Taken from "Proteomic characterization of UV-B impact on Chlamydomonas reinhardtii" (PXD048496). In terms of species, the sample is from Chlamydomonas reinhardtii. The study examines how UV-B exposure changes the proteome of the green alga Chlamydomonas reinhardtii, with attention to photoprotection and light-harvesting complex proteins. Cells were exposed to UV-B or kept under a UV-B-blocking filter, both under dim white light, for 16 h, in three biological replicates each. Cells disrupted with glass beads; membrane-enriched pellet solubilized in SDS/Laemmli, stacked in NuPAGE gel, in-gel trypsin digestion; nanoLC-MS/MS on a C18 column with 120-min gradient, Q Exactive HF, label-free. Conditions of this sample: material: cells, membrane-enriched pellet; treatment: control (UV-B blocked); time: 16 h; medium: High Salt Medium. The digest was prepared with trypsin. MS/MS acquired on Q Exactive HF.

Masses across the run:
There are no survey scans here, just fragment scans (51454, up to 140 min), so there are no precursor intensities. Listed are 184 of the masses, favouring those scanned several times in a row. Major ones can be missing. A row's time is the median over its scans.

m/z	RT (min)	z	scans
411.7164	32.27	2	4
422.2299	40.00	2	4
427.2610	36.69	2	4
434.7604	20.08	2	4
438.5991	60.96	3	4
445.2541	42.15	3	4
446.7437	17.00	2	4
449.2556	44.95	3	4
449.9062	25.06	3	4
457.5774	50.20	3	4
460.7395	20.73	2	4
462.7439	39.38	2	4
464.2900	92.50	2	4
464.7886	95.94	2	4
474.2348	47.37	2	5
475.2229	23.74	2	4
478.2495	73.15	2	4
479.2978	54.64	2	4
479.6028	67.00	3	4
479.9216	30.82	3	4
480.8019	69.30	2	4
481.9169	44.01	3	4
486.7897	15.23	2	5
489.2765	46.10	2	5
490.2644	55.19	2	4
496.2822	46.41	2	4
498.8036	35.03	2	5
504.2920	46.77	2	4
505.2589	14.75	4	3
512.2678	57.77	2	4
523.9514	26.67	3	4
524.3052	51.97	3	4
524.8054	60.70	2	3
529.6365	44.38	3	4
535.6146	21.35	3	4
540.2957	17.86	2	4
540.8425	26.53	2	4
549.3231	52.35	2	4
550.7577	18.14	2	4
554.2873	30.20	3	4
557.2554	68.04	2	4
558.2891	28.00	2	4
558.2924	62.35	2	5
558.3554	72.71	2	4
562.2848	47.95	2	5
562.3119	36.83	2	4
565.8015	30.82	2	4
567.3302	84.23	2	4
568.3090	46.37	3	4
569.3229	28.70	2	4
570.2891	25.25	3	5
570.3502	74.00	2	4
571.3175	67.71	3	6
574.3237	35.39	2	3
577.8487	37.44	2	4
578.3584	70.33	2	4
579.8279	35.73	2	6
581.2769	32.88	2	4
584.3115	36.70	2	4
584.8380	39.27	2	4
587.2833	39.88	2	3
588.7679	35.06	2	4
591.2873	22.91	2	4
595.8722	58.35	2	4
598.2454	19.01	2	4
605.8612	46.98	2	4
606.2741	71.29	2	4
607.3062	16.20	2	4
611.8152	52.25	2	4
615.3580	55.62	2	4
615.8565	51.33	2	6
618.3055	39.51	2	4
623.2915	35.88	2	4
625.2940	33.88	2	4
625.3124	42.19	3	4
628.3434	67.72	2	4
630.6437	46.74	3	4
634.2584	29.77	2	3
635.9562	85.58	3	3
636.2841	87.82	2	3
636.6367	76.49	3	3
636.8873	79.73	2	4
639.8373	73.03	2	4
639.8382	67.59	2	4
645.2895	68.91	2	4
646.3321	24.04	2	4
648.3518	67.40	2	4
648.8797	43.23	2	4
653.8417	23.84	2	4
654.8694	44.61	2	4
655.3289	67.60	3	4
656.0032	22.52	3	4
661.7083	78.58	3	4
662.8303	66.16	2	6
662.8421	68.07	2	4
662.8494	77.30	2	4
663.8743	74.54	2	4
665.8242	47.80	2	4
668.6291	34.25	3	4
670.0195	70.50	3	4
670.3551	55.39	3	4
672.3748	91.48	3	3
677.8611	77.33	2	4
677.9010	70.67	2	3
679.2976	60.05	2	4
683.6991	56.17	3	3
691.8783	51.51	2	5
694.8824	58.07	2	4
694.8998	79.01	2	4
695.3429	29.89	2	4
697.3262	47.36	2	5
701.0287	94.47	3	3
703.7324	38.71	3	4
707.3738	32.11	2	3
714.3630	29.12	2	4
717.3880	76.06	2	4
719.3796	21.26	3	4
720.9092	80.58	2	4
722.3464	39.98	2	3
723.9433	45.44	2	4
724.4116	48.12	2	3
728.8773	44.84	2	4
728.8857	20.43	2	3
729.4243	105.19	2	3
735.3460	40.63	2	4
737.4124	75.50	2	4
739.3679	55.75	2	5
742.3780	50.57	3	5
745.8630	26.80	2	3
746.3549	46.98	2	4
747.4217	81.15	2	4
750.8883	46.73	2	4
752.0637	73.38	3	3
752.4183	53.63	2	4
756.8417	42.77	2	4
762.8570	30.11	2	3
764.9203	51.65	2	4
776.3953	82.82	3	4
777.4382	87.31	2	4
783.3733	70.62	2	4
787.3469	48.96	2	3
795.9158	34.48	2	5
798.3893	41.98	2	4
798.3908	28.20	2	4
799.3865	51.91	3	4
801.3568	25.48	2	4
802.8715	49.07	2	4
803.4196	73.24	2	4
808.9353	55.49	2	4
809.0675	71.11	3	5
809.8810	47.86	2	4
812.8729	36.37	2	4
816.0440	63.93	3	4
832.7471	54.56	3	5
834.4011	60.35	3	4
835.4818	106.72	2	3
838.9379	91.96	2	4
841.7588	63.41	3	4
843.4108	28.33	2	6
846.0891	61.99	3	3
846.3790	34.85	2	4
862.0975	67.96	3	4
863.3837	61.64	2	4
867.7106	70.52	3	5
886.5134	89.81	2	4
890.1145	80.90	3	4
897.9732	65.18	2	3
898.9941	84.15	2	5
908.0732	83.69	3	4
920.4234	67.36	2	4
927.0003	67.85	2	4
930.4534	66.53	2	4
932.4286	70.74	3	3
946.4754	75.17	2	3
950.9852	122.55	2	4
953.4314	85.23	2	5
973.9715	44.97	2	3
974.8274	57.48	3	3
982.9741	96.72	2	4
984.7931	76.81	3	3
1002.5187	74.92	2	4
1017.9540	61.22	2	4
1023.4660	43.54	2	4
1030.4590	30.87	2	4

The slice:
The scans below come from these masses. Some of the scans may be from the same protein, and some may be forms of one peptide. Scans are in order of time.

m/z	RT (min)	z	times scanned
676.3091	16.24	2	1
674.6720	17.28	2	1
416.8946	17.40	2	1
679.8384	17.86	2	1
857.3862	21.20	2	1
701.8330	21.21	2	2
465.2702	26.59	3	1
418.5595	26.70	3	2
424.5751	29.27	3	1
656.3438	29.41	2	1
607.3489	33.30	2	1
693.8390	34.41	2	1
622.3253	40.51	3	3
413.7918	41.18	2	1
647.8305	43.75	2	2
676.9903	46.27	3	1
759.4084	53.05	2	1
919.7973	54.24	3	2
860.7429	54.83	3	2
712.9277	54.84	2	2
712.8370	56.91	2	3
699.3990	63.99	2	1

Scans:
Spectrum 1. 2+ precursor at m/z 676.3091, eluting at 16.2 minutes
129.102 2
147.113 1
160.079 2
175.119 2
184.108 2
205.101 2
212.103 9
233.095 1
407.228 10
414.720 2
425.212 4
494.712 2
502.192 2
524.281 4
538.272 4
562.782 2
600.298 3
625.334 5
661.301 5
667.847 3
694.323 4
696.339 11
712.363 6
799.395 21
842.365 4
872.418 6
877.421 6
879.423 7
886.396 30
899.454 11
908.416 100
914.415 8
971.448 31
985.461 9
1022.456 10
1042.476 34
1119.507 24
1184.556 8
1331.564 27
Best candidate: MTPNPDGTMPYK, 90%
Source protein: Mitochondrial substrate carrier protein (CHLRE_16g672650v5, A0A2K3CVN0)
Explained peaks:
129.102 2 "y1-H2O"
147.113 1 "y1"
160.079 2 "unknown"
175.119 2 "unknown"
184.108 2 "unknown"
205.101 2 "a2"
212.103 9 "unknown"
233.095 1 "b2"
407.228 10 "y3"
414.720 2 "unknown"
425.212 4 "unknown"
494.712 2 "unknown"
502.192 2 "PDGTM internal"
524.281 4 "unknown"
538.272 4 "y4"
562.782 2 "unknown"
600.298 3 "unknown"
625.334 5 "unknown"
661.301 5 "unknown"
667.847 3 "unknown"
694.323 4 "unknown"
696.339 11 "y6"
712.363 6 "unknown"
799.395 21 "unknown"
842.365 4 "unknown"
872.418 6 "unknown"
877.421 6 "unknown"
879.423 7 "unknown"
886.396 30 "unknown"
899.454 11 "unknown"
908.416 100 "y8"
914.415 8 "unknown"
971.448 31 "unknown"
985.461 9 "unknown"
1022.456 10 "y9"
1042.476 34 "unknown"
1119.507 24 "y10"
1184.556 8 "unknown"
1331.564 27 "unknown"

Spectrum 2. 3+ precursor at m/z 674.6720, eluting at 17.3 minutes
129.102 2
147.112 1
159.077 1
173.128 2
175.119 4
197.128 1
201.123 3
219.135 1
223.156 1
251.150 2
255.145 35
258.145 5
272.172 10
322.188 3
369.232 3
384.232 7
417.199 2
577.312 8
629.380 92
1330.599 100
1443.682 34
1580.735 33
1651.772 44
Best candidate: SAVIAHLPSAAEEADRDGGR, 90%
Source protein: CP-type G domain-containing protein (CHLRE_12g533050v5, A0A2K3D4Y7)
Explained peaks:
129.102 2 "unknown"
147.112 1 "unknown"
159.077 1 "b2"
173.128 2 "unknown"
175.119 4 "y1"
197.128 1 "unknown"
201.123 3 "unknown"
219.135 1 "unknown"
223.156 1 "HL-CO internal"
251.150 2 "HL internal"
255.145 35 "unknown"
258.145 5 "b3"
272.172 10 "unknown"
322.188 3 "IAH internal"
369.232 3 "unknown"
384.232 7 "unknown"
417.199 2 "unknown"
577.312 8 "unknown"
629.380 92 "unknown"
1330.599 100 "y13"
1443.682 34 "y14"
1580.735 33 "y15"
1651.772 44 "y16"

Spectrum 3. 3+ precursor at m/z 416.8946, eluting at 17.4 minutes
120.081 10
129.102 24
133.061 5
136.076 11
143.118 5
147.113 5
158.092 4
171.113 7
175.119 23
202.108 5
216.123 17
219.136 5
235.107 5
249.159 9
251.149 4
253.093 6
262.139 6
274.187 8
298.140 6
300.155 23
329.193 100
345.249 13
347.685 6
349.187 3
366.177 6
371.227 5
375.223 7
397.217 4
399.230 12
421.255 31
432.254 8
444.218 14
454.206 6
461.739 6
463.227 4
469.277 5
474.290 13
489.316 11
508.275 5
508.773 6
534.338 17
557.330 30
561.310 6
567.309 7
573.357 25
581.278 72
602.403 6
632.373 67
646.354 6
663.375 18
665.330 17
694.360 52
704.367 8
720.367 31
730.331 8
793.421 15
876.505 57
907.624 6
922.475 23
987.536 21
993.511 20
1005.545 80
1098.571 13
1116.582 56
Best candidate: GVVAEVIHDPGR, 99%
Source protein: Uncharacterized protein (CHLRE_12g535851v5, A0A2K3D552)
Explained peaks:
120.081 10 "unknown"
129.102 24 "a2"
133.061 5 "unknown"
136.076 11 "unknown"
143.118 5 "unknown"
147.113 5 "unknown"
158.092 4 "y1-NH3"
171.113 7 "unknown"
175.119 23 "y1"
202.108 5 "unknown"
216.123 17 "unknown"
219.136 5 "unknown"
235.107 5 "unknown"
249.159 9 "unknown"
251.149 4 "unknown"
253.093 6 "unknown"
262.139 6 "unknown"
274.187 8 "unknown"
298.140 6 "unknown"
300.155 23 "VAE internal"
329.193 100 "y3"
345.249 13 "unknown"
347.685 6 "y6^2+"
349.187 3 "unknown"
366.177 6 "IHD internal"
371.227 5 "unknown"
375.223 7 "unknown"
397.217 4 "y7^2+"
399.230 12 "unknown"
421.255 31 "unknown"
432.254 8 "unknown"
444.218 14 "y4"
454.206 6 "unknown"
461.739 6 "y8^2+"
463.227 4 "IHDP internal"
469.277 5 "unknown"
474.290 13 "unknown"
489.316 11 "unknown"
508.275 5 "unknown"
508.773 6 "unknown"
534.338 17 "unknown"
557.330 30 "unknown"
561.310 6 "unknown"
567.309 7 "unknown"
573.357 25 "unknown"
581.278 72 "y5"
602.403 6 "unknown"
632.373 67 "unknown"
646.354 6 "unknown"
663.375 18 "unknown"
665.330 17 "unknown"
694.360 52 "y6"
704.367 8 "unknown"
720.367 31 "unknown"
730.331 8 "unknown"
793.421 15 "y7"
876.505 57 "unknown"
907.624 6 "unknown"
922.475 23 "y8"
987.536 21 "unknown"
993.511 20 "y9"
1005.545 80 "unknown"
1098.571 13 "unknown"
1116.582 56 "unknown"

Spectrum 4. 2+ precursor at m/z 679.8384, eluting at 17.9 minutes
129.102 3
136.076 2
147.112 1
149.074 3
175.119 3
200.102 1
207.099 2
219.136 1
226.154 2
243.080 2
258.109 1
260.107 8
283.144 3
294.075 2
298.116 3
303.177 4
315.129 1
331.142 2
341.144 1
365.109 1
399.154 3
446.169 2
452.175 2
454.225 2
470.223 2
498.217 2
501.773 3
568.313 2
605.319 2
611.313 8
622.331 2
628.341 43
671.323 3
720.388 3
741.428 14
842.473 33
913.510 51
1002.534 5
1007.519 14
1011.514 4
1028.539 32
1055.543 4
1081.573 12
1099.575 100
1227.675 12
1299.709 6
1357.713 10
Best candidate: MQADATLPVEQR, 99%
Source protein: Mitochondrial substrate carrier protein (CHLRE_16g672650v5, A0A2K3CVN0)
Explained peaks:
129.102 3 "unknown"
136.076 2 "unknown"
147.112 1 "unknown"
149.074 3 "unknown"
175.119 3 "y1"
200.102 1 "QA internal"
207.099 2 "unknown"
219.136 1 "unknown"
226.154 2 "unknown"
243.080 2 "b2-NH3"
258.109 1 "EQ internal"
260.107 8 "b2"
283.144 3 "unknown"
294.075 2 "unknown"
298.116 3 "unknown"
303.177 4 "y2"
315.129 1 "QAD internal"
331.142 2 "b3"
341.144 1 "unknown"
365.109 1 "unknown"
399.154 3 "unknown"
446.169 2 "b4"
452.175 2 "unknown"
454.225 2 "unknown"
470.223 2 "unknown"
498.217 2 "unknown"
501.773 3 "unknown"
568.313 2 "unknown"
605.319 2 "y11-H2O^2+"
611.313 8 "y5-NH3"
622.331 2 "unknown"
628.341 43 "y5"
671.323 3 "p-NH3^2+"
720.388 3 "unknown"
741.428 14 "y6"
842.473 33 "y7"
913.510 51 "y8"
1002.534 5 "unknown"
1007.519 14 "unknown"
1011.514 4 "y9-NH3"
1028.539 32 "y9"
1055.543 4 "unknown"
1081.573 12 "y10-H2O"
1099.575 100 "y10"
1227.675 12 "unknown"
1299.709 6 "unknown"
1357.713 10 "unknown"

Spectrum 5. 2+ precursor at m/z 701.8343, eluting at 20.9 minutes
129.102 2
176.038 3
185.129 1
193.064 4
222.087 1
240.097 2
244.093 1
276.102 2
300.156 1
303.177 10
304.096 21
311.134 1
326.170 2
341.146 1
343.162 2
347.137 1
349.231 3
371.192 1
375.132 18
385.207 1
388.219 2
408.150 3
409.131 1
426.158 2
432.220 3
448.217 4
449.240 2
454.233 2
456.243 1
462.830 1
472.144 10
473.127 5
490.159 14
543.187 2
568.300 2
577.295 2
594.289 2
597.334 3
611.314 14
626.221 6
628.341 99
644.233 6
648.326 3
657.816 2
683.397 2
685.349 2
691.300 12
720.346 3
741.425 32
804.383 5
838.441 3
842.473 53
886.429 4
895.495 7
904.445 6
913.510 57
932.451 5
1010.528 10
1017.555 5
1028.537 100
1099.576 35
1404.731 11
Relative to scan 4, this peptide measures about 43.99 Da heavier. Shared peaks include scan 4's y2, y5, y6, y7, y8, y9 and y10. Moved by the same mass: that scan's b2 to 304.096, b3 to 375.132, b4 to 490.159.
Best candidate: (+27.99)-M(+15.99)QADATLPVEQR, 90%
Source protein: Mitochondrial substrate carrier protein (CHLRE_16g672650v5, A0A2K3CVN0)
Explained peaks:
129.102 2 "unknown"
176.038 3 "b1"
185.129 1 "unknown"
193.064 4 "unknown"
222.087 1 "unknown"
240.097 2 "b2-CH4SO"
244.093 1 "unknown"
276.102 2 "a2"
300.156 1 "unknown"
303.177 10 "y2"
304.096 21 "b2"
311.134 1 "b3-CH4SO"
326.170 2 "PVE internal"
341.146 1 "unknown"
343.162 2 "unknown"
347.137 1 "a3"
349.231 3 "unknown"
371.192 1 "unknown"
375.132 18 "b3"
385.207 1 "unknown"
388.219 2 "unknown"
408.150 3 "unknown"
409.131 1 "unknown"
426.158 2 "b4-CH4SO"
432.220 3 "y3"
448.217 4 "unknown"
449.240 2 "unknown"
454.233 2 "PVEQ internal"
456.243 1 "unknown"
462.830 1 "unknown"
472.144 10 "b4-H2O"
473.127 5 "unknown"
490.159 14 "b4"
543.187 2 "b5-H2O"
568.300 2 "unknown"
577.295 2 "unknown"
594.289 2 "unknown"
597.334 3 "unknown"
611.314 14 "y5-NH3"
626.221 6 "unknown"
628.341 99 "y5"
644.233 6 "b6-H2O"
648.326 3 "unknown"
657.816 2 "unknown"
683.397 2 "unknown"
685.349 2 "unknown"
691.300 12 "unknown"
720.346 3 "unknown"
741.425 32 "y6"
804.383 5 "unknown"
838.441 3 "unknown"
842.473 53 "y7"
886.429 4 "unknown"
895.495 7 "y8-H2O"
904.445 6 "unknown"
913.510 57 "y8"
932.451 5 "unknown"
1010.528 10 "y9-H2O"
1017.555 5 "unknown"
1028.537 100 "y9"
1099.576 35 "y10"
1404.731 11 "unknown"

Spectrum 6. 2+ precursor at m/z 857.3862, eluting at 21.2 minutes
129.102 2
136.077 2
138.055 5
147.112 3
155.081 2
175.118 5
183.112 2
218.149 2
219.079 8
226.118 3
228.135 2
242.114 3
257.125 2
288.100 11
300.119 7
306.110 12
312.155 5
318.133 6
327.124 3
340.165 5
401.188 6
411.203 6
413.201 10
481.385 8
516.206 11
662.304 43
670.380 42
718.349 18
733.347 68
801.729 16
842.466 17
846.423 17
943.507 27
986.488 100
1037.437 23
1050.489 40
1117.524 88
Best candidate: AM(+15.99)SLNMGM(+15.99)LASNDQAK, 95%
Source protein: Mitochondrial substrate carrier protein (CHLRE_16g672650v5, A0A2K3CVN0)
Explained peaks:
129.102 2 "y1-H2O"
136.077 2 "unknown"
138.055 5 "unknown"
147.112 3 "y1"
155.081 2 "b2-CH4SO"
175.118 5 "unknown"
183.112 2 "unknown"
218.149 2 "y2"
219.079 8 "b2"
226.118 3 "unknown"
228.135 2 "unknown"
242.114 3 "b3-CH4SO"
257.125 2 "unknown"
288.100 11 "b3-H2O"
300.119 7 "unknown"
306.110 12 "b3"
312.155 5 "unknown"
318.133 6 "unknown"
327.124 3 "unknown"
340.165 5 "unknown"
401.188 6 "b4-H2O"
411.203 6 "unknown"
413.201 10 "unknown"
481.385 8 "unknown"
516.206 11 "b5-NH3"
662.304 43 "y6"
670.380 42 "unknown"
718.349 18 "unknown"
733.347 68 "y7"
801.729 16 "unknown"
842.466 17 "unknown"
846.423 17 "y8"
943.507 27 "unknown"
986.488 100 "y10-CH4SO"
1037.437 23 "unknown"
1050.489 40 "y10"
1117.524 88 "y11-CH4SO"

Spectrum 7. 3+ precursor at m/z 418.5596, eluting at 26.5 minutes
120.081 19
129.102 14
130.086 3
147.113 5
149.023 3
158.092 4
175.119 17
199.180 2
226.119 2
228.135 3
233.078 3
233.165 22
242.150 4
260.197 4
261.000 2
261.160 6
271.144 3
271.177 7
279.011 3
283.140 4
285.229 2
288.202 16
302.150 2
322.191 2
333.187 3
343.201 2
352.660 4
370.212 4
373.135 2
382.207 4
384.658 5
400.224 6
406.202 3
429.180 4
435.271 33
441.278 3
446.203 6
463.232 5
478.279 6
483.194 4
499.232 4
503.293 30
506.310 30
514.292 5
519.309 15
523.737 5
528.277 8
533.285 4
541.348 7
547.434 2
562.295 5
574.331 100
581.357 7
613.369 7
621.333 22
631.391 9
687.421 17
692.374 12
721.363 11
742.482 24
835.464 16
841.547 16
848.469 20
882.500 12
Best candidate: NYKGVADAFIR, 99%
Source protein: Mitochondrial substrate carrier protein (CHLRE_16g672650v5, A0A2K3CVN0)
Explained peaks:
120.081 19 "immonium F"
129.102 14 "unknown"
130.086 3 "unknown"
147.113 5 "unknown"
149.023 3 "unknown"
158.092 4 "y1-NH3"
175.119 17 "y1"
199.180 2 "unknown"
226.119 2 "unknown"
228.135 3 "GVA internal"
233.078 3 "unknown"
233.165 22 "unknown"
242.150 4 "unknown"
260.197 4 "unknown"
261.000 2 "unknown"
261.160 6 "unknown"
271.144 3 "unknown"
271.177 7 "y2-NH3"
279.011 3 "unknown"
283.140 4 "unknown"
285.229 2 "unknown"
288.202 16 "y2"
302.150 2 "unknown"
322.191 2 "unknown"
333.187 3 "unknown"
343.201 2 "unknown"
352.660 4 "unknown"
370.212 4 "unknown"
373.135 2 "unknown"
382.207 4 "unknown"
384.658 5 "unknown"
400.224 6 "unknown"
406.202 3 "b3"
429.180 4 "unknown"
435.271 33 "y3"
441.278 3 "unknown"
446.203 6 "b4-NH3"
463.232 5 "b4"
478.279 6 "unknown"
483.194 4 "unknown"
499.232 4 "unknown"
503.293 30 "unknown"
506.310 30 "y4"
514.292 5 "unknown"
519.309 15 "unknown"
523.737 5 "unknown"
528.277 8 "unknown"
533.285 4 "unknown"
541.348 7 "unknown"
547.434 2 "unknown"
562.295 5 "b5"
574.331 100 "unknown"
581.357 7 "unknown"
613.369 7 "unknown"
621.333 22 "y5"
631.391 9 "unknown"
687.421 17 "unknown"
692.374 12 "y6"
721.363 11 "unknown"
742.482 24 "unknown"
835.464 16 "unknown"
841.547 16 "unknown"
848.469 20 "y8"
882.500 12 "unknown"

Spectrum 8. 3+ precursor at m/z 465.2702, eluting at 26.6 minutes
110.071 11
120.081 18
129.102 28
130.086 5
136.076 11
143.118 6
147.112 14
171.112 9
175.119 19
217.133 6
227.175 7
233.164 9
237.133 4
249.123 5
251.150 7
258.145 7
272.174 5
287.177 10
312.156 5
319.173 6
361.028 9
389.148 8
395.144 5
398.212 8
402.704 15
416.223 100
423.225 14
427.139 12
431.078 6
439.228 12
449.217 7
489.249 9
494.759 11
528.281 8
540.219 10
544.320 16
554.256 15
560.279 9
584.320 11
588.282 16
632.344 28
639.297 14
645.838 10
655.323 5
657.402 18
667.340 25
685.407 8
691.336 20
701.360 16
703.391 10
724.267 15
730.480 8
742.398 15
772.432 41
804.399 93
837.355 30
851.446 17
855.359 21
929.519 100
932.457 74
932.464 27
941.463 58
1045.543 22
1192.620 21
Best candidate: LLILHHLDTYR, 99%
Source protein: Uncharacterized protein (CHLRE_03g183100v5, A8JH77)
Explained peaks:
110.071 11 "immonium H"
120.081 18 "unknown"
129.102 28 "unknown"
130.086 5 "unknown"
136.076 11 "immonium Y"
143.118 6 "unknown"
147.112 14 "unknown"
171.112 9 "unknown"
175.119 19 "y1"
217.133 6 "unknown"
227.175 7 "b2"
233.164 9 "unknown"
237.133 4 "unknown"
249.123 5 "unknown"
251.150 7 "unknown"
258.145 7 "unknown"
272.174 5 "unknown"
287.177 10 "unknown"
312.156 5 "unknown"
319.173 6 "unknown"
361.028 9 "unknown"
389.148 8 "unknown"
395.144 5 "unknown"
398.212 8 "unknown"
402.704 15 "y6^2+"
416.223 100 "unknown"
423.225 14 "unknown"
427.139 12 "unknown"
431.078 6 "unknown"
439.228 12 "y3"
449.217 7 "unknown"
489.249 9 "unknown"
494.759 11 "unknown"
528.281 8 "unknown"
540.219 10 "unknown"
544.320 16 "unknown"
554.256 15 "y4"
560.279 9 "unknown"
584.320 11 "y9^2+"
588.282 16 "unknown"
632.344 28 "y10-NH3^2+"
639.297 14 "unknown"
645.838 10 "unknown"
655.323 5 "unknown"
657.402 18 "unknown"
667.340 25 "y5"
685.407 8 "unknown"
691.336 20 "unknown"
701.360 16 "unknown"
703.391 10 "unknown"
724.267 15 "unknown"
730.480 8 "unknown"
742.398 15 "unknown"
772.432 41 "unknown"
804.399 93 "y6"
837.355 30 "unknown"
851.446 17 "unknown"
855.359 21 "unknown"
929.519 100 "unknown"
932.457 74 "unknown"
932.464 27 "unknown"
941.463 58 "y7"
1045.543 22 "unknown"
1192.620 21 "unknown"

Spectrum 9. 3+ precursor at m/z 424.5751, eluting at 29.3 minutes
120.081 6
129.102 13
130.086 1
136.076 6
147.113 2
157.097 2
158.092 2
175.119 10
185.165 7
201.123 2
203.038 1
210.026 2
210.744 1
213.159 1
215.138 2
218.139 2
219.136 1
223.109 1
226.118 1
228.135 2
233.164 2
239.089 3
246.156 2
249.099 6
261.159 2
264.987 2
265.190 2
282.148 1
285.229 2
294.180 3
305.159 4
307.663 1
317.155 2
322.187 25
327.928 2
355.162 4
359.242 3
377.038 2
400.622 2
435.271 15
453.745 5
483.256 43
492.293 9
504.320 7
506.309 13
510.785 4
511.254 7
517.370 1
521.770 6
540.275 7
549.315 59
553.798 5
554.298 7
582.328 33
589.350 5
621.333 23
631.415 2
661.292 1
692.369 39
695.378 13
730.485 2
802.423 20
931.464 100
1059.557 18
Best candidate: IVKED(-18.01)GVGGLFR, 85%
Source protein: Mitochondrial substrate carrier protein (CHLRE_16g672650v5, A0A2K3CVN0)
Explained peaks:
120.081 6 "immonium F"
129.102 13 "GV-CO internal"
130.086 1 "unknown"
136.076 6 "unknown"
147.113 2 "unknown"
157.097 2 "GV internal"
158.092 2 "y1-NH3"
175.119 10 "y1"
185.165 7 "a2"
201.123 2 "unknown"
203.038 1 "unknown"
210.026 2 "unknown"
210.744 1 "unknown"
213.159 1 "b2"
215.138 2 "unknown"
218.139 2 "y3^2+"
219.136 1 "unknown"
223.109 1 "unknown"
226.118 1 "unknown"
228.135 2 "GGL internal"
233.164 2 "LF-CO internal"
239.089 3 "unknown"
246.156 2 "unknown"
249.099 6 "unknown"
261.159 2 "LF internal"
264.987 2 "unknown"
265.190 2 "unknown"
282.148 1 "unknown"
285.229 2 "unknown"
294.180 3 "unknown"
305.159 4 "y2-NH3"
307.663 1 "unknown"
317.155 2 "unknown"
322.187 25 "y2"
327.928 2 "unknown"
355.162 4 "KED(-18.01) internal"
359.242 3 "unknown"
377.038 2 "unknown"
400.622 2 "unknown"
435.271 15 "y3"
453.745 5 "unknown"
483.256 43 "unknown"
492.293 9 "y4"
504.320 7 "unknown"
506.309 13 "unknown"
510.785 4 "unknown"
511.254 7 "unknown"
517.370 1 "unknown"
521.770 6 "y10-NH3^2+"
540.275 7 "unknown"
549.315 59 "y5"
553.798 5 "unknown"
554.298 7 "unknown"
582.328 33 "unknown"
589.350 5 "unknown"
621.333 23 "unknown"
631.415 2 "unknown"
661.292 1 "unknown"
692.369 39 "unknown"
695.378 13 "unknown"
730.485 2 "unknown"
802.423 20 "y8"
931.464 100 "y9"
1059.557 18 "y10"

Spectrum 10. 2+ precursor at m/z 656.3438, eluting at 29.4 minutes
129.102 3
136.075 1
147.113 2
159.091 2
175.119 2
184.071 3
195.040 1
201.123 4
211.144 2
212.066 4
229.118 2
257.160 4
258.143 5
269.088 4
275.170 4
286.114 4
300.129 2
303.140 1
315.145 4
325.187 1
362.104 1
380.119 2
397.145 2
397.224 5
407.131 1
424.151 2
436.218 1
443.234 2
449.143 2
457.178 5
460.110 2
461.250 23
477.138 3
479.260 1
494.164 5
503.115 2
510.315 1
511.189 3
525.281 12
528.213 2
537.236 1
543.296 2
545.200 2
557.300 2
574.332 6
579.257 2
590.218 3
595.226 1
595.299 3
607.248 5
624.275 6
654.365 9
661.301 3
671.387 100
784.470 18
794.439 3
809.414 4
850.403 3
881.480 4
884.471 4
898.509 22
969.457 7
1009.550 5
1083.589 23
Best candidate: NNGQNLPLWQK, 99%
Source protein: Mitochondrial substrate carrier protein (CHLRE_16g672650v5, A0A2K3CVN0)
Explained peaks:
129.102 3 "y1-H2O"
136.075 1 "unknown"
147.113 2 "y1"
159.091 2 "immonium W"
175.119 2 "unknown"
184.071 3 "unknown"
195.040 1 "unknown"
201.123 4 "unknown"
211.144 2 "LP internal"
212.066 4 "b2-NH3"
229.118 2 "unknown"
257.160 4 "y2-H2O"
258.143 5 "y2-NH3"
269.088 4 "b3-NH3"
275.170 4 "y2"
286.114 4 "b3"
300.129 2 "NGQ internal"
303.140 1 "unknown"
315.145 4 "WQ internal"
325.187 1 "NLP internal"
362.104 1 "unknown"
380.119 2 "unknown"
397.145 2 "b4-NH3"
397.224 5 "PLW internal"
407.131 1 "unknown"
424.151 2 "unknown"
436.218 1 "unknown"
443.234 2 "unknown"
449.143 2 "unknown"
457.178 5 "unknown"
460.110 2 "unknown"
461.250 23 "y3"
477.138 3 "unknown"
479.260 1 "unknown"
494.164 5 "unknown"
503.115 2 "unknown"
510.315 1 "unknown"
511.189 3 "b5-NH3"
525.281 12 "PLWQ internal"
528.213 2 "b5"
537.236 1 "unknown"
543.296 2 "unknown"
545.200 2 "unknown"
557.300 2 "y4-NH3"
574.332 6 "y4"
579.257 2 "unknown"
590.218 3 "unknown"
595.226 1 "unknown"
595.299 3 "unknown"
607.248 5 "unknown"
624.275 6 "b6-NH3"
654.365 9 "y5-NH3"
661.301 3 "unknown"
671.387 100 "y5"
784.470 18 "y6"
794.439 3 "unknown"
809.414 4 "unknown"
850.403 3 "unknown"
881.480 4 "y7-NH3"
884.471 4 "unknown"
898.509 22 "y7"
969.457 7 "unknown"
1009.550 5 "y8-NH3"
1083.589 23 "y9"

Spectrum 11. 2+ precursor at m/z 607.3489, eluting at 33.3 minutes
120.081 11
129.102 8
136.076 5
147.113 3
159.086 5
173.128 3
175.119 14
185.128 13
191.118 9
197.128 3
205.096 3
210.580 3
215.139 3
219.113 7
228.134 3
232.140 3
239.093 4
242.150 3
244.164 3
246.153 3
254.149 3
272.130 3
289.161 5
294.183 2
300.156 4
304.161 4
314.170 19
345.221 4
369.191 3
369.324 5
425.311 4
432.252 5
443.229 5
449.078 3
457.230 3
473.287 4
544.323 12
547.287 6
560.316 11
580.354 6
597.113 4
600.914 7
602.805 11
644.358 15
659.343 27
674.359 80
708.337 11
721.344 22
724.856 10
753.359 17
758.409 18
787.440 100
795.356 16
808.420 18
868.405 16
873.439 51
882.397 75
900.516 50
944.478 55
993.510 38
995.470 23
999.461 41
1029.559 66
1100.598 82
Best candidate: IAELLNSQLGR, 99%
Source protein: Glycylpeptide N-tetradecanoyltransferase (CHLRE_06g251100v5, A0A2K3DM01)
Explained peaks:
120.081 11 "unknown"
129.102 8 "unknown"
136.076 5 "unknown"
147.113 3 "unknown"
159.086 5 "unknown"
173.128 3 "unknown"
175.119 14 "y1"
185.128 13 "b2"
191.118 9 "unknown"
197.128 3 "unknown"
205.096 3 "unknown"
210.580 3 "unknown"
215.139 3 "unknown"
219.113 7 "unknown"
228.134 3 "LN internal"
232.140 3 "y2"
239.093 4 "unknown"
242.150 3 "QL internal"
244.164 3 "unknown"
246.153 3 "unknown"
254.149 3 "unknown"
272.130 3 "unknown"
289.161 5 "unknown"
294.183 2 "unknown"
300.156 4 "unknown"
304.161 4 "unknown"
314.170 19 "b3"
345.221 4 "y3"
369.191 3 "unknown"
369.324 5 "unknown"
425.311 4 "unknown"
432.252 5 "unknown"
443.229 5 "unknown"
449.078 3 "unknown"
457.230 3 "unknown"
473.287 4 "y4"
544.323 12 "unknown"
547.287 6 "unknown"
560.316 11 "y5"
580.354 6 "unknown"
597.113 4 "unknown"
600.914 7 "unknown"
602.805 11 "unknown"
644.358 15 "unknown"
659.343 27 "unknown"
674.359 80 "y6"
708.337 11 "unknown"
721.344 22 "unknown"
724.856 10 "unknown"
753.359 17 "unknown"
758.409 18 "unknown"
787.440 100 "y7"
795.356 16 "unknown"
808.420 18 "unknown"
868.405 16 "unknown"
873.439 51 "unknown"
882.397 75 "unknown"
900.516 50 "y8"
944.478 55 "unknown"
993.510 38 "unknown"
995.470 23 "unknown"
999.461 41 "unknown"
1029.559 66 "y9"
1100.598 82 "y10"

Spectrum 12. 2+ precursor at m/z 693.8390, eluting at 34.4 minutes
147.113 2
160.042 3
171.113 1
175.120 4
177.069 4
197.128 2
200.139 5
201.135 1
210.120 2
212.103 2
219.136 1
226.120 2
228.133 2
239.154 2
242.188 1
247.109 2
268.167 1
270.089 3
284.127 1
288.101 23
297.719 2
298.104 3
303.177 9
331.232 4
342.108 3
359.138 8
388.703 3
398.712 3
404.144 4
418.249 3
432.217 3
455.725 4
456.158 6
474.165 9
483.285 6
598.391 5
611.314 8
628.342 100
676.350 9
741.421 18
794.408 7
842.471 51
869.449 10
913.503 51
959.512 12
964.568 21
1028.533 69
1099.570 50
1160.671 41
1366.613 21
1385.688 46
Compared with scan 5, the neutral mass is about 15.99 Da lighter. Recurring here: that scan's y2, y3, y5, y6, y7, y8, y9 and y10. Shifted by that mass: that scan's b1 to 160.042, b2 to 288.101, b3 to 359.138, b4 to 474.165.
Best candidate: (+27.99)-MQADATLPVEQR, 80%
Source protein: Mitochondrial substrate carrier protein (CHLRE_16g672650v5, A0A2K3CVN0), if the peptide is right
Explained peaks:
147.113 2 "unknown"
160.042 3 "b1"
171.113 1 "unknown"
175.120 4 "y1"
177.069 4 "unknown"
197.128 2 "PV internal"
200.139 5 "unknown"
201.135 1 "unknown"
210.120 2 "unknown"
212.103 2 "unknown"
219.136 1 "unknown"
226.120 2 "unknown"
228.133 2 "unknown"
239.154 2 "unknown"
242.188 1 "unknown"
247.109 2 "unknown"
268.167 1 "unknown"
270.089 3 "b2-H2O"
284.127 1 "unknown"
288.101 23 "b2"
297.719 2 "unknown"
298.104 3 "unknown"
303.177 9 "y2"
331.232 4 "unknown"
342.108 3 "b3-NH3"
359.138 8 "b3"
388.703 3 "unknown"
398.712 3 "unknown"
404.144 4 "unknown"
418.249 3 "unknown"
432.217 3 "y3"
455.725 4 "unknown"
456.158 6 "b4-H2O"
474.165 9 "b4"
483.285 6 "unknown"
598.391 5 "unknown"
611.314 8 "y5-NH3"
628.342 100 "y5"
676.350 9 "unknown"
741.421 18 "y6"
794.408 7 "unknown"
842.471 51 "y7"
869.449 10 "unknown"
913.503 51 "y8"
959.512 12 "unknown"
964.568 21 "unknown"
1028.533 69 "y9"
1099.570 50 "y10"
1160.671 41 "unknown"
1366.613 21 "unknown"
1385.688 46 "unknown"

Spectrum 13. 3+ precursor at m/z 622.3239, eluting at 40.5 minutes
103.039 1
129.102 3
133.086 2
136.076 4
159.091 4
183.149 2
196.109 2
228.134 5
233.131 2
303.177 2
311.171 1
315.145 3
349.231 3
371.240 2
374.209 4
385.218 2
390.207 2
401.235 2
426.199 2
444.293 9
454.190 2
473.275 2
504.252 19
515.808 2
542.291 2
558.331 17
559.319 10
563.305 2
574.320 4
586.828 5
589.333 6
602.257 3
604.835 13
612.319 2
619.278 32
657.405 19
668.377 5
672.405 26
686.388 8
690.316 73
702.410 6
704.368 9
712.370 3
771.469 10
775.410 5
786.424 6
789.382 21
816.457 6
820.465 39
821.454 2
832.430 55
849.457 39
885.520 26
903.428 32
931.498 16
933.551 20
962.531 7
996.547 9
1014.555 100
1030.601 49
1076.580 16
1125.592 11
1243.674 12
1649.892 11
Best candidate: M(+15.99)IKPLSYLNVADNSGAR, 99%
Source protein: Large ribosomal subunit protein uL14c (rpl14, P11094)
Explained peaks:
103.039 1 "unknown"
129.102 3 "unknown"
133.086 2 "unknown"
136.076 4 "immonium Y"
159.091 4 "unknown"
183.149 2 "unknown"
196.109 2 "unknown"
228.134 5 "unknown"
233.131 2 "a2"
303.177 2 "y3"
311.171 1 "unknown"
315.145 3 "unknown"
349.231 3 "unknown"
371.240 2 "unknown"
374.209 4 "unknown"
385.218 2 "unknown"
390.207 2 "y4"
401.235 2 "unknown"
426.199 2 "unknown"
444.293 9 "unknown"
454.190 2 "unknown"
473.275 2 "unknown"
504.252 19 "y5"
515.808 2 "unknown"
542.291 2 "unknown"
558.331 17 "unknown"
559.319 10 "unknown"
563.305 2 "unknown"
574.320 4 "PLSYL internal"
586.828 5 "unknown"
589.333 6 "unknown"
602.257 3 "y6-NH3"
604.835 13 "unknown"
612.319 2 "unknown"
619.278 32 "y6"
657.405 19 "unknown"
668.377 5 "b6-H2O"
672.405 26 "unknown"
686.388 8 "b6"
690.316 73 "y7"
702.410 6 "unknown"
704.368 9 "unknown"
712.370 3 "unknown"
771.469 10 "unknown"
775.410 5 "unknown"
786.424 6 "unknown"
789.382 21 "y8"
816.457 6 "unknown"
820.465 39 "unknown"
821.454 2 "a7"
832.430 55 "b7-NH3"
849.457 39 "b7"
885.520 26 "unknown"
903.428 32 "y9"
931.498 16 "unknown"
933.551 20 "unknown"
962.531 7 "b8"
996.547 9 "unknown"
1014.555 100 "unknown"
1030.601 49 "unknown"
1076.580 16 "b9"
1125.592 11 "unknown"
1243.674 12 "unknown"
1649.892 11 "unknown"
Another precursor seems to contribute: GAWVGAGPEFVR [z=2] - b3 315.145, y6 704.368, y7 775.410, y9 931.498

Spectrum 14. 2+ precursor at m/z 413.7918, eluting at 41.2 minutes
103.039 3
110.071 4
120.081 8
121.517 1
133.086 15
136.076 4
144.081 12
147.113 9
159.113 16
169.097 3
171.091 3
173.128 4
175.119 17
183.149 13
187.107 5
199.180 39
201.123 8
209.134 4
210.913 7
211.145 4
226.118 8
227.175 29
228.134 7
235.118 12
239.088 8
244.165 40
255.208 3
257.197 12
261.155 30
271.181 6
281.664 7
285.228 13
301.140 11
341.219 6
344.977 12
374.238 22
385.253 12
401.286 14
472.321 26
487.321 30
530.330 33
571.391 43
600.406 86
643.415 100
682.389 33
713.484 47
Best candidate: IILLLNK, 98%
Source protein: CP-type G domain-containing protein (CHLRE_12g533050v5, A0A2K3D4Y7)
Explained peaks:
103.039 3 "unknown"
110.071 4 "unknown"
120.081 8 "unknown"
121.517 1 "unknown"
133.086 15 "unknown"
136.076 4 "unknown"
144.081 12 "unknown"
147.113 9 "y1"
159.113 16 "unknown"
169.097 3 "unknown"
171.091 3 "unknown"
173.128 4 "unknown"
175.119 17 "unknown"
183.149 13 "unknown"
187.107 5 "unknown"
199.180 39 "a2"
201.123 8 "unknown"
209.134 4 "unknown"
210.913 7 "unknown"
211.145 4 "unknown"
226.118 8 "unknown"
227.175 29 "b2"
228.134 7 "unknown"
235.118 12 "unknown"
239.088 8 "unknown"
244.165 40 "y4^2+"
255.208 3 "unknown"
257.197 12 "unknown"
261.155 30 "y2"
271.181 6 "unknown"
281.664 7 "unknown"
285.228 13 "unknown"
301.140 11 "unknown"
341.219 6 "LLN internal"
344.977 12 "unknown"
374.238 22 "y3"
385.253 12 "unknown"
401.286 14 "unknown"
472.321 26 "unknown"
487.321 30 "y4"
530.330 33 "unknown"
571.391 43 "unknown"
600.406 86 "y5"
643.415 100 "unknown"
682.389 33 "unknown"
713.484 47 "y6"

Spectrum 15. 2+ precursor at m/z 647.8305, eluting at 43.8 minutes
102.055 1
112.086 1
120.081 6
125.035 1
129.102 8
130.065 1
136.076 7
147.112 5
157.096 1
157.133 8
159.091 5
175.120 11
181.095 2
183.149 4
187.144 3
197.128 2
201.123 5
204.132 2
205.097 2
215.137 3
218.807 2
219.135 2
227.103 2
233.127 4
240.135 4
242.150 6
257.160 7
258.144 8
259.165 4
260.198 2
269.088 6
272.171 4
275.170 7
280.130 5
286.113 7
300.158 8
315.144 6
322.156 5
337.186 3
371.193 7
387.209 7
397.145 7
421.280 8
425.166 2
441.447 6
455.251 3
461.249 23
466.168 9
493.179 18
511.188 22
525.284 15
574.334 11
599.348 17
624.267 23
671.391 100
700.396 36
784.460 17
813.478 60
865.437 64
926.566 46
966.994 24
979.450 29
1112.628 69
Best candidate: NNGQN(-17.03)LPLWQK, 35%; alternatively NNGQ(-17.03)NLPLWQK, 30%
Source protein: Mitochondrial substrate carrier protein (CHLRE_16g672650v5, A0A2K3CVN0), if the peptide is right
Explained peaks for the leading candidate:
102.055 1 "unknown"
112.086 1 "unknown"
120.081 6 "unknown"
125.035 1 "unknown"
129.102 8 "y1-H2O"
130.065 1 "unknown"
136.076 7 "unknown"
147.112 5 "y1"
157.096 1 "unknown"
157.133 8 "unknown"
159.091 5 "immonium W"
175.120 11 "unknown"
181.095 2 "unknown"
183.149 4 "unknown"
187.144 3 "unknown"
197.128 2 "unknown"
201.123 5 "unknown"
204.132 2 "unknown"
205.097 2 "unknown"
215.137 3 "unknown"
218.807 2 "unknown"
219.135 2 "unknown"
227.103 2 "unknown"
233.127 4 "unknown"
240.135 4 "unknown"
242.150 6 "unknown"
257.160 7 "y2-H2O"
258.144 8 "y2-NH3"
259.165 4 "unknown"
260.198 2 "unknown"
269.088 6 "b3-NH3"
272.171 4 "unknown"
275.170 7 "y2"
280.130 5 "unknown"
286.113 7 "b3"
300.158 8 "unknown"
315.144 6 "unknown"
322.156 5 "unknown"
337.186 3 "unknown"
371.193 7 "unknown"
387.209 7 "unknown"
397.145 7 "b4-NH3"
421.280 8 "unknown"
425.166 2 "unknown"
441.447 6 "unknown"
455.251 3 "unknown"
461.249 23 "y3"
466.168 9 "unknown"
493.179 18 "b5-H2O"
511.188 22 "b5"
525.284 15 "PLWQ internal"
574.334 11 "y4"
599.348 17 "unknown"
624.267 23 "b6"
671.391 100 "y5"
700.396 36 "unknown"
784.460 17 "y6"
813.478 60 "unknown"
865.437 64 "unknown"
926.566 46 "unknown"
966.994 24 "unknown"
979.450 29 "unknown"
1112.628 69 "unknown"

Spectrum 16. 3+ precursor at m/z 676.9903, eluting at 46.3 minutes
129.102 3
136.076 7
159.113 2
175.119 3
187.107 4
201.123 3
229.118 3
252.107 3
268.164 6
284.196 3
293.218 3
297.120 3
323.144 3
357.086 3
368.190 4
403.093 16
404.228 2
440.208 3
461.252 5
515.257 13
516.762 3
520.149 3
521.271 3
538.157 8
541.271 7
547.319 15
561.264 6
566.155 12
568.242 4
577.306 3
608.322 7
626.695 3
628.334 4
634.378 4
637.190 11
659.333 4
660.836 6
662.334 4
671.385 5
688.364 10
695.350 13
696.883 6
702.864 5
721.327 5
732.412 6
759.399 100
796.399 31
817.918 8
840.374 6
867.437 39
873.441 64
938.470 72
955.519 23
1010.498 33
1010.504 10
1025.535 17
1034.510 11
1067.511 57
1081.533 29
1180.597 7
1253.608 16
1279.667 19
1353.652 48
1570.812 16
Best candidate: C(+39.99)SGDYAIVVAHNPDTGITR, 35%
Source protein: Uncharacterized protein (CHLRE_12g535851v5, A0A2K3D552), if the peptide is right
Explained peaks:
129.102 3 "unknown"
136.076 7 "immonium Y"
159.113 2 "unknown"
175.119 3 "y1"
187.107 4 "unknown"
201.123 3 "unknown"
229.118 3 "unknown"
252.107 3 "unknown"
268.164 6 "unknown"
284.196 3 "AIV internal"
293.218 3 "unknown"
297.120 3 "unknown"
323.144 3 "AHN internal"
357.086 3 "unknown"
368.190 4 "unknown"
403.093 16 "b4"
404.228 2 "unknown"
440.208 3 "unknown"
461.252 5 "unknown"
515.257 13 "unknown"
516.762 3 "unknown"
520.149 3 "unknown"
521.271 3 "unknown"
538.157 8 "a5"
541.271 7 "y10^2+"
547.319 15 "y5"
561.264 6 "unknown"
566.155 12 "b5"
568.242 4 "unknown"
577.306 3 "unknown"
608.322 7 "unknown"
626.695 3 "unknown"
628.334 4 "unknown"
634.378 4 "unknown"
637.190 11 "b6"
659.333 4 "unknown"
660.836 6 "unknown"
662.334 4 "y6"
671.385 5 "unknown"
688.364 10 "y13-NH3^2+"
695.350 13 "unknown"
696.883 6 "y13^2+"
702.864 5 "unknown"
721.327 5 "unknown"
732.412 6 "y14^2+"
759.399 100 "y7"
796.399 31 "unknown"
817.918 8 "unknown"
840.374 6 "unknown"
867.437 39 "unknown"
873.441 64 "y8"
938.470 72 "unknown"
955.519 23 "unknown"
1010.498 33 "unknown"
1010.504 10 "y9"
1025.535 17 "unknown"
1034.510 11 "unknown"
1067.511 57 "unknown"
1081.533 29 "y10"
1180.597 7 "y11"
1253.608 16 "unknown"
1279.667 19 "y12"
1353.652 48 "unknown"
1570.812 16 "unknown"

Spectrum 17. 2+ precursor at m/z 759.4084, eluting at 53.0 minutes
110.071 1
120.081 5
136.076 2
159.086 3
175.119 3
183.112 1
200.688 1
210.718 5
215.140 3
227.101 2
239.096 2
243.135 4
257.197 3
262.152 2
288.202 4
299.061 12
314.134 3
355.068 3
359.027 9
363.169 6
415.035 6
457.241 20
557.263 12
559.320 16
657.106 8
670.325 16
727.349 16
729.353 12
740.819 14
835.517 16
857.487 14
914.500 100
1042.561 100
Best candidate: ASFGIQGANLPSLSR, 99%
Source protein: Uncharacterized protein (CHLRE_09g389356v5, A0A2K3DE14)
Explained peaks:
110.071 1 "unknown"
120.081 5 "immonium F"
136.076 2 "unknown"
159.086 3 "unknown"
175.119 3 "y1"
183.112 1 "unknown"
200.688 1 "unknown"
210.718 5 "unknown"
215.140 3 "unknown"
227.101 2 "unknown"
239.096 2 "unknown"
243.135 4 "unknown"
257.197 3 "unknown"
262.152 2 "y2"
288.202 4 "unknown"
299.061 12 "unknown"
314.134 3 "unknown"
355.068 3 "unknown"
359.027 9 "unknown"
363.169 6 "b4"
415.035 6 "unknown"
457.241 20 "unknown"
557.263 12 "unknown"
559.320 16 "y5"
657.106 8 "unknown"
670.325 16 "unknown"
727.349 16 "unknown"
729.353 12 "unknown"
740.819 14 "unknown"
835.517 16 "unknown"
857.487 14 "y8"
914.500 100 "y9"
1042.561 100 "y10"

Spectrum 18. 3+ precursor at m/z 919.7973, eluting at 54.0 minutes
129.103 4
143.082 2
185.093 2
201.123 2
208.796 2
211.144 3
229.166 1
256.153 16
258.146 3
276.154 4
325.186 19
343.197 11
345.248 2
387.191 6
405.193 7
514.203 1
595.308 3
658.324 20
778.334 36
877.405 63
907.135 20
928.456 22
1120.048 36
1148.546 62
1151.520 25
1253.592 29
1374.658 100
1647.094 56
Best candidate: AALSIGNVKPLGDM(+15.99)PEGTIVC(+57.02)NVEEK, 90%
Source protein: Uncharacterized protein (CHLRE_12g535851v5, A0A2K3D552)
Explained peaks:
129.103 4 "y1-H2O"
143.082 2 "b2"
185.093 2 "unknown"
201.123 2 "LS internal"
208.796 2 "unknown"
211.144 3 "PL internal"
229.166 1 "unknown"
256.153 16 "unknown"
258.146 3 "y2-H2O"
276.154 4 "y2"
325.186 19 "b4-H2O"
343.197 11 "b4"
345.248 2 "unknown"
387.191 6 "y3-H2O"
405.193 7 "y3"
514.203 1 "unknown"
595.308 3 "unknown"
658.324 20 "unknown"
778.334 36 "y6"
877.405 63 "y7"
907.135 20 "unknown"
928.456 22 "unknown"
1120.048 36 "unknown"
1148.546 62 "y10"
1151.520 25 "unknown"
1253.592 29 "unknown"
1374.658 100 "y12"
1647.094 56 "unknown"

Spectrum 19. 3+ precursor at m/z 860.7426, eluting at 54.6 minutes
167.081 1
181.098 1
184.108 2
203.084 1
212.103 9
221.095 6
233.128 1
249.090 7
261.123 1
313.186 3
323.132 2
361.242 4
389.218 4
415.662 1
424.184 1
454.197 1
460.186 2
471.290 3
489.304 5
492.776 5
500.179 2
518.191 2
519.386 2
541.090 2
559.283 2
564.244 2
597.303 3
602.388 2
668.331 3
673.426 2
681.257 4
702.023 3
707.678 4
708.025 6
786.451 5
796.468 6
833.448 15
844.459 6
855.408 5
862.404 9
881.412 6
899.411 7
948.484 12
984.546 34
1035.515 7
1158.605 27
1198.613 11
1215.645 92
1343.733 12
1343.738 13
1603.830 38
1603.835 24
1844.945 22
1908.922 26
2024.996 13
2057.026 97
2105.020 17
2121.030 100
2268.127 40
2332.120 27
Best candidate: M(+15.99)TPNPDGTM(+15.99)PYKGPIDC(+57.02)ALQTLK, 99%
Source protein: Mitochondrial substrate carrier protein (CHLRE_16g672650v5, A0A2K3CVN0)
Explained peaks:
167.081 1 "unknown"
181.098 1 "unknown"
184.108 2 "PN-CO internal"
203.084 1 "unknown"
212.103 9 "PN internal"
221.095 6 "a2"
233.128 1 "PY-CO internal"
249.090 7 "b2"
261.123 1 "PY internal"
313.186 3 "ALQ internal"
323.132 2 "unknown"
361.242 4 "y3"
389.218 4 "PYK internal"
415.662 1 "unknown"
424.184 1 "PNPD internal"
454.197 1 "unknown"
460.186 2 "b4"
471.290 3 "y4-H2O"
489.304 5 "y4"
492.776 5 "unknown"
500.179 2 "unknown"
518.191 2 "PDGTM(+15.99) internal"
519.386 2 "unknown"
541.090 2 "unknown"
559.283 2 "unknown"
564.244 2 "unknown"
597.303 3 "unknown"
602.388 2 "y5"
668.331 3 "unknown"
673.426 2 "y6"
681.257 4 "unknown"
702.023 3 "unknown"
707.678 4 "unknown"
708.025 6 "unknown"
786.451 5 "unknown"
796.468 6 "unknown"
833.448 15 "y7"
844.459 6 "unknown"
855.408 5 "unknown"
862.404 9 "unknown"
881.412 6 "unknown"
899.411 7 "unknown"
948.484 12 "y8"
984.546 34 "unknown"
1035.515 7 "unknown"
1158.605 27 "y10"
1198.613 11 "y11-NH3"
1215.645 92 "y11"
1343.733 12 "y12"
1343.738 13 "unknown"
1603.830 38 "unknown"
1603.835 24 "y14"
1844.945 22 "y17-CH4SO"
1908.922 26 "y17"
2024.996 13 "unknown"
2057.026 97 "y19-CH4SO"
2105.020 17 "unknown"
2121.030 100 "y19"
2268.127 40 "y21-CH4SO"
2332.120 27 "y21"

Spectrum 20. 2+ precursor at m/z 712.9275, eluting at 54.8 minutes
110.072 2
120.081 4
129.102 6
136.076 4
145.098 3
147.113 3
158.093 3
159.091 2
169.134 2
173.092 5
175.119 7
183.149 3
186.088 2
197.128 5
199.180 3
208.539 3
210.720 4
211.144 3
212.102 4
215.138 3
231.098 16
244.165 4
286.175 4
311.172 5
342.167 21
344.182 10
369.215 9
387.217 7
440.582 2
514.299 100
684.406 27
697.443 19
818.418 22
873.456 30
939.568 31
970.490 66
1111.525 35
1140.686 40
Best candidate: TAITVGVVGLPNVGK, 99%
Source protein: CP-type G domain-containing protein (CHLRE_12g533050v5, A0A2K3D4Y7)
Explained peaks:
110.072 2 "unknown"
120.081 4 "unknown"
129.102 6 "y1-H2O"
136.076 4 "unknown"
145.098 3 "a2"
147.113 3 "y1"
158.093 3 "unknown"
159.091 2 "unknown"
169.134 2 "unknown"
173.092 5 "b2"
175.119 7 "unknown"
183.149 3 "unknown"
186.088 2 "unknown"
197.128 5 "unknown"
199.180 3 "unknown"
208.539 3 "unknown"
210.720 4 "unknown"
211.144 3 "unknown"
212.102 4 "unknown"
215.138 3 "unknown"
231.098 16 "unknown"
244.165 4 "unknown"
286.175 4 "b3"
311.172 5 "PNV internal"
342.167 21 "unknown"
344.182 10 "unknown"
369.215 9 "b4-H2O"
387.217 7 "unknown"
440.582 2 "unknown"
514.299 100 "y5"
684.406 27 "y7"
697.443 19 "unknown"
818.418 22 "unknown"
873.456 30 "unknown"
939.568 31 "y10"
970.490 66 "unknown"
1111.525 35 "unknown"
1140.686 40 "unknown"

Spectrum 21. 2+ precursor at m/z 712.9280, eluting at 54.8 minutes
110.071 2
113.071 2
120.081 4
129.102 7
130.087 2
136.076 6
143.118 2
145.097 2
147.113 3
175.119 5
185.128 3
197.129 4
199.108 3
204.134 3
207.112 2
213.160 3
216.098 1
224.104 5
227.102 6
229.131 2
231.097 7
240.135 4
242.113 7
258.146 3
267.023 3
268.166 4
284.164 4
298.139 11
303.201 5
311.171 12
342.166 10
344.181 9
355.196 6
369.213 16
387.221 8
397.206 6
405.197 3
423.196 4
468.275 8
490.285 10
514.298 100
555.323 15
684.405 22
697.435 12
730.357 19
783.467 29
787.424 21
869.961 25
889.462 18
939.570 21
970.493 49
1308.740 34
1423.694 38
The same precursor as scan 20 and at about the same time. Recurring here: scan 20's y1, y5, y7 and y10.
Best candidate: TAITVGVVGLPNVGK, 99%
Source protein: CP-type G domain-containing protein (CHLRE_12g533050v5, A0A2K3D4Y7)
Explained peaks:
110.071 2 "unknown"
113.071 2 "unknown"
120.081 4 "unknown"
129.102 7 "y1-H2O"
130.087 2 "y1-NH3"
136.076 6 "unknown"
143.118 2 "unknown"
145.097 2 "a2"
147.113 3 "y1"
175.119 5 "unknown"
185.128 3 "unknown"
197.129 4 "unknown"
199.108 3 "unknown"
204.134 3 "y2"
207.112 2 "unknown"
213.160 3 "unknown"
216.098 1 "unknown"
224.104 5 "unknown"
227.102 6 "unknown"
229.131 2 "unknown"
231.097 7 "unknown"
240.135 4 "TVG-H2O internal"
242.113 7 "unknown"
258.146 3 "TVG internal"
267.023 3 "unknown"
268.166 4 "b3-H2O"
284.164 4 "unknown"
298.139 11 "unknown"
303.201 5 "y3"
311.171 12 "PNV internal"
342.166 10 "unknown"
344.181 9 "unknown"
355.196 6 "unknown"
369.213 16 "b4-H2O"
387.221 8 "b4"
397.206 6 "unknown"
405.197 3 "unknown"
423.196 4 "unknown"
468.275 8 "b5-H2O"
490.285 10 "unknown"
514.298 100 "y5"
555.323 15 "unknown"
684.405 22 "y7"
697.435 12 "unknown"
730.357 19 "unknown"
783.467 29 "y8"
787.424 21 "unknown"
869.961 25 "unknown"
889.462 18 "unknown"
939.570 21 "y10"
970.493 49 "unknown"
1308.740 34 "unknown"
1423.694 38 "unknown"

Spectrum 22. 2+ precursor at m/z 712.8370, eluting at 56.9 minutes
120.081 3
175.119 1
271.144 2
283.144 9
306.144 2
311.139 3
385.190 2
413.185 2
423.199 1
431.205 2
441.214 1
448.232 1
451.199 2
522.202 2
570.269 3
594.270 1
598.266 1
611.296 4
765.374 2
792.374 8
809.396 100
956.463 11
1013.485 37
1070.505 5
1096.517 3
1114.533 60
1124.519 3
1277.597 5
Best candidate: FYTGFPTYC(+57.02)IR, 99%
Source protein: Mitochondrial substrate carrier protein (CHLRE_16g672650v5, A0A2K3CVN0)
Explained peaks:
120.081 3 "immonium F"
175.119 1 "y1"
271.144 2 "unknown"
283.144 9 "a2"
306.144 2 "TGF internal"
311.139 3 "b2"
385.190 2 "unknown"
413.185 2 "unknown"
423.199 1 "unknown"
431.205 2 "y3-NH3"
441.214 1 "unknown"
448.232 1 "y3"
451.199 2 "b4-H2O"
522.202 2 "PTYC(+57.02) internal"
570.269 3 "unknown"
594.270 1 "y4-NH3"
598.266 1 "b5-H2O"
611.296 4 "y4"
765.374 2 "unknown"
792.374 8 "y6-NH3"
809.396 100 "y6"
956.463 11 "y7"
1013.485 37 "y8"
1070.505 5 "unknown"
1096.517 3 "y9-H2O"
1114.533 60 "y9"
1124.519 3 "unknown"
1277.597 5 "y10"

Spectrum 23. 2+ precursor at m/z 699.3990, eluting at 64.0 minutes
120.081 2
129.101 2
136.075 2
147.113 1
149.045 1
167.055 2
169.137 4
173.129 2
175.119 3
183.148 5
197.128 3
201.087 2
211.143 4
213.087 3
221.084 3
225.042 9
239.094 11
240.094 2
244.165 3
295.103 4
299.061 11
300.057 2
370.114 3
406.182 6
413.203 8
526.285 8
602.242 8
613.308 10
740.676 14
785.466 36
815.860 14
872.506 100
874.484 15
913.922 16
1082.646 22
Best candidate: LSDPISPVSEILK, 90%
Source protein: CP-type G domain-containing protein (CHLRE_12g533050v5, A0A2K3D4Y7)
Explained peaks:
120.081 2 "unknown"
129.101 2 "y1-H2O"
136.075 2 "unknown"
147.113 1 "y1"
149.045 1 "unknown"
167.055 2 "unknown"
169.137 4 "unknown"
173.129 2 "a2"
175.119 3 "unknown"
183.148 5 "PI-CO internal"
197.128 3 "PV internal"
201.087 2 "unknown"
211.143 4 "PI internal"
213.087 3 "DP internal"
221.084 3 "unknown"
225.042 9 "unknown"
239.094 11 "unknown"
240.094 2 "unknown"
244.165 3 "unknown"
295.103 4 "unknown"
299.061 11 "unknown"
300.057 2 "unknown"
370.114 3 "unknown"
406.182 6 "unknown"
413.203 8 "b4"
526.285 8 "b5"
602.242 8 "unknown"
613.308 10 "b6"
740.676 14 "unknown"
785.466 36 "y7"
815.860 14 "unknown"
872.506 100 "y8"
874.484 15 "unknown"
913.922 16 "unknown"
1082.646 22 "y10"

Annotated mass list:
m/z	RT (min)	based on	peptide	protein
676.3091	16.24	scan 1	MTPNPDGTMPYK	Mitochondrial substrate carrier protein (A0A2K3CVN0)
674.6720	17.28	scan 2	SAVIAHLPSAAEEADRDGGR	CP-type G domain-containing protein (A0A2K3D4Y7)
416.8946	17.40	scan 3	GVVAEVIHDPGR	Uncharacterized protein (A0A2K3D552)
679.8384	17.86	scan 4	MQADATLPVEQR	Mitochondrial substrate carrier protein (A0A2K3CVN0)
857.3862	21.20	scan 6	AM(+15.99)SLNMGM(+15.99)LASNDQAK	Mitochondrial substrate carrier protein (A0A2K3CVN0)
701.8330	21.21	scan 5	(+27.99)-M(+15.99)QADATLPVEQR	Mitochondrial substrate carrier protein (A0A2K3CVN0)
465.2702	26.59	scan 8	LLILHHLDTYR	Uncharacterized protein (A8JH77)
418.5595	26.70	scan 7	NYKGVADAFIR	Mitochondrial substrate carrier protein (A0A2K3CVN0)
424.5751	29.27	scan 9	IVKED(-18.01)GVGGLFR	Mitochondrial substrate carrier protein (A0A2K3CVN0)
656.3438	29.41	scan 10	NNGQNLPLWQK	Mitochondrial substrate carrier protein (A0A2K3CVN0)
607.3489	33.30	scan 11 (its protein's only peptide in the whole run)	IAELLNSQLGR	Glycylpeptide N-tetradecanoyltransferase (A0A2K3DM01) (rests on one peptide)
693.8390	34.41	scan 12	(+27.99)-MQADATLPVEQR (uncertain)	Mitochondrial substrate carrier protein (A0A2K3CVN0), if the peptide is right
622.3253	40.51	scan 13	M(+15.99)IKPLSYLNVADNSGAR	rpl14
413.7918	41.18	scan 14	IILLLNK	CP-type G domain-containing protein (A0A2K3D4Y7)
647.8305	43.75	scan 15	NNGQN(-17.03)LPLWQK (only a guess)	Mitochondrial substrate carrier protein (A0A2K3CVN0), if the peptide is right
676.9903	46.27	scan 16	C(+39.99)SGDYAIVVAHNPDTGITR (only a guess)	Uncharacterized protein (A0A2K3D552), if the peptide is right
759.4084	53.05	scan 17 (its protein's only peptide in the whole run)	ASFGIQGANLPSLSR	Uncharacterized protein (A0A2K3DE14) (rests on one peptide)
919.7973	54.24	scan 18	AALSIGNVKPLGDM(+15.99)PEGTIVC(+57.02)NVEEK	Uncharacterized protein (A0A2K3D552)
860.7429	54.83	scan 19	M(+15.99)TPNPDGTM(+15.99)PYKGPIDC(+57.02)ALQTLK	Mitochondrial substrate carrier protein (A0A2K3CVN0)
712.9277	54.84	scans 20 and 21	TAITVGVVGLPNVGK	CP-type G domain-containing protein (A0A2K3D4Y7)
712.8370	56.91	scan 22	FYTGFPTYC(+57.02)IR	Mitochondrial substrate carrier protein (A0A2K3CVN0)
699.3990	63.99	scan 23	LSDPISPVSEILK	CP-type G domain-containing protein (A0A2K3D4Y7)

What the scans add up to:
- Scans 1, 4, 5, 6, 7, 9, 10, 19 and 22: 8 peptides of Mitochondrial substrate carrier protein (CHLRE_16g672650v5, A0A2K3CVN0). These scans cover residues 74-84, 109-120, 122-144, 153-168, 212-234 and 241-251 of its 275 residues. Scans 12 and 15 may belong here too.
- Scans 2, 14, 20, 21 and 23: 4 peptides of CP-type G domain-containing protein (CHLRE_12g533050v5, A0A2K3D4Y7). These scans cover residues 192-198, 296-310, 374-386 and 481-500 of its 676 residues.
- Scans 3 and 18: 2 peptides of Uncharacterized protein (CHLRE_12g535851v5, A0A2K3D552). These scans cover residues 71-82 and 122-147 of its 287 residues. Scan 16 may belong here too.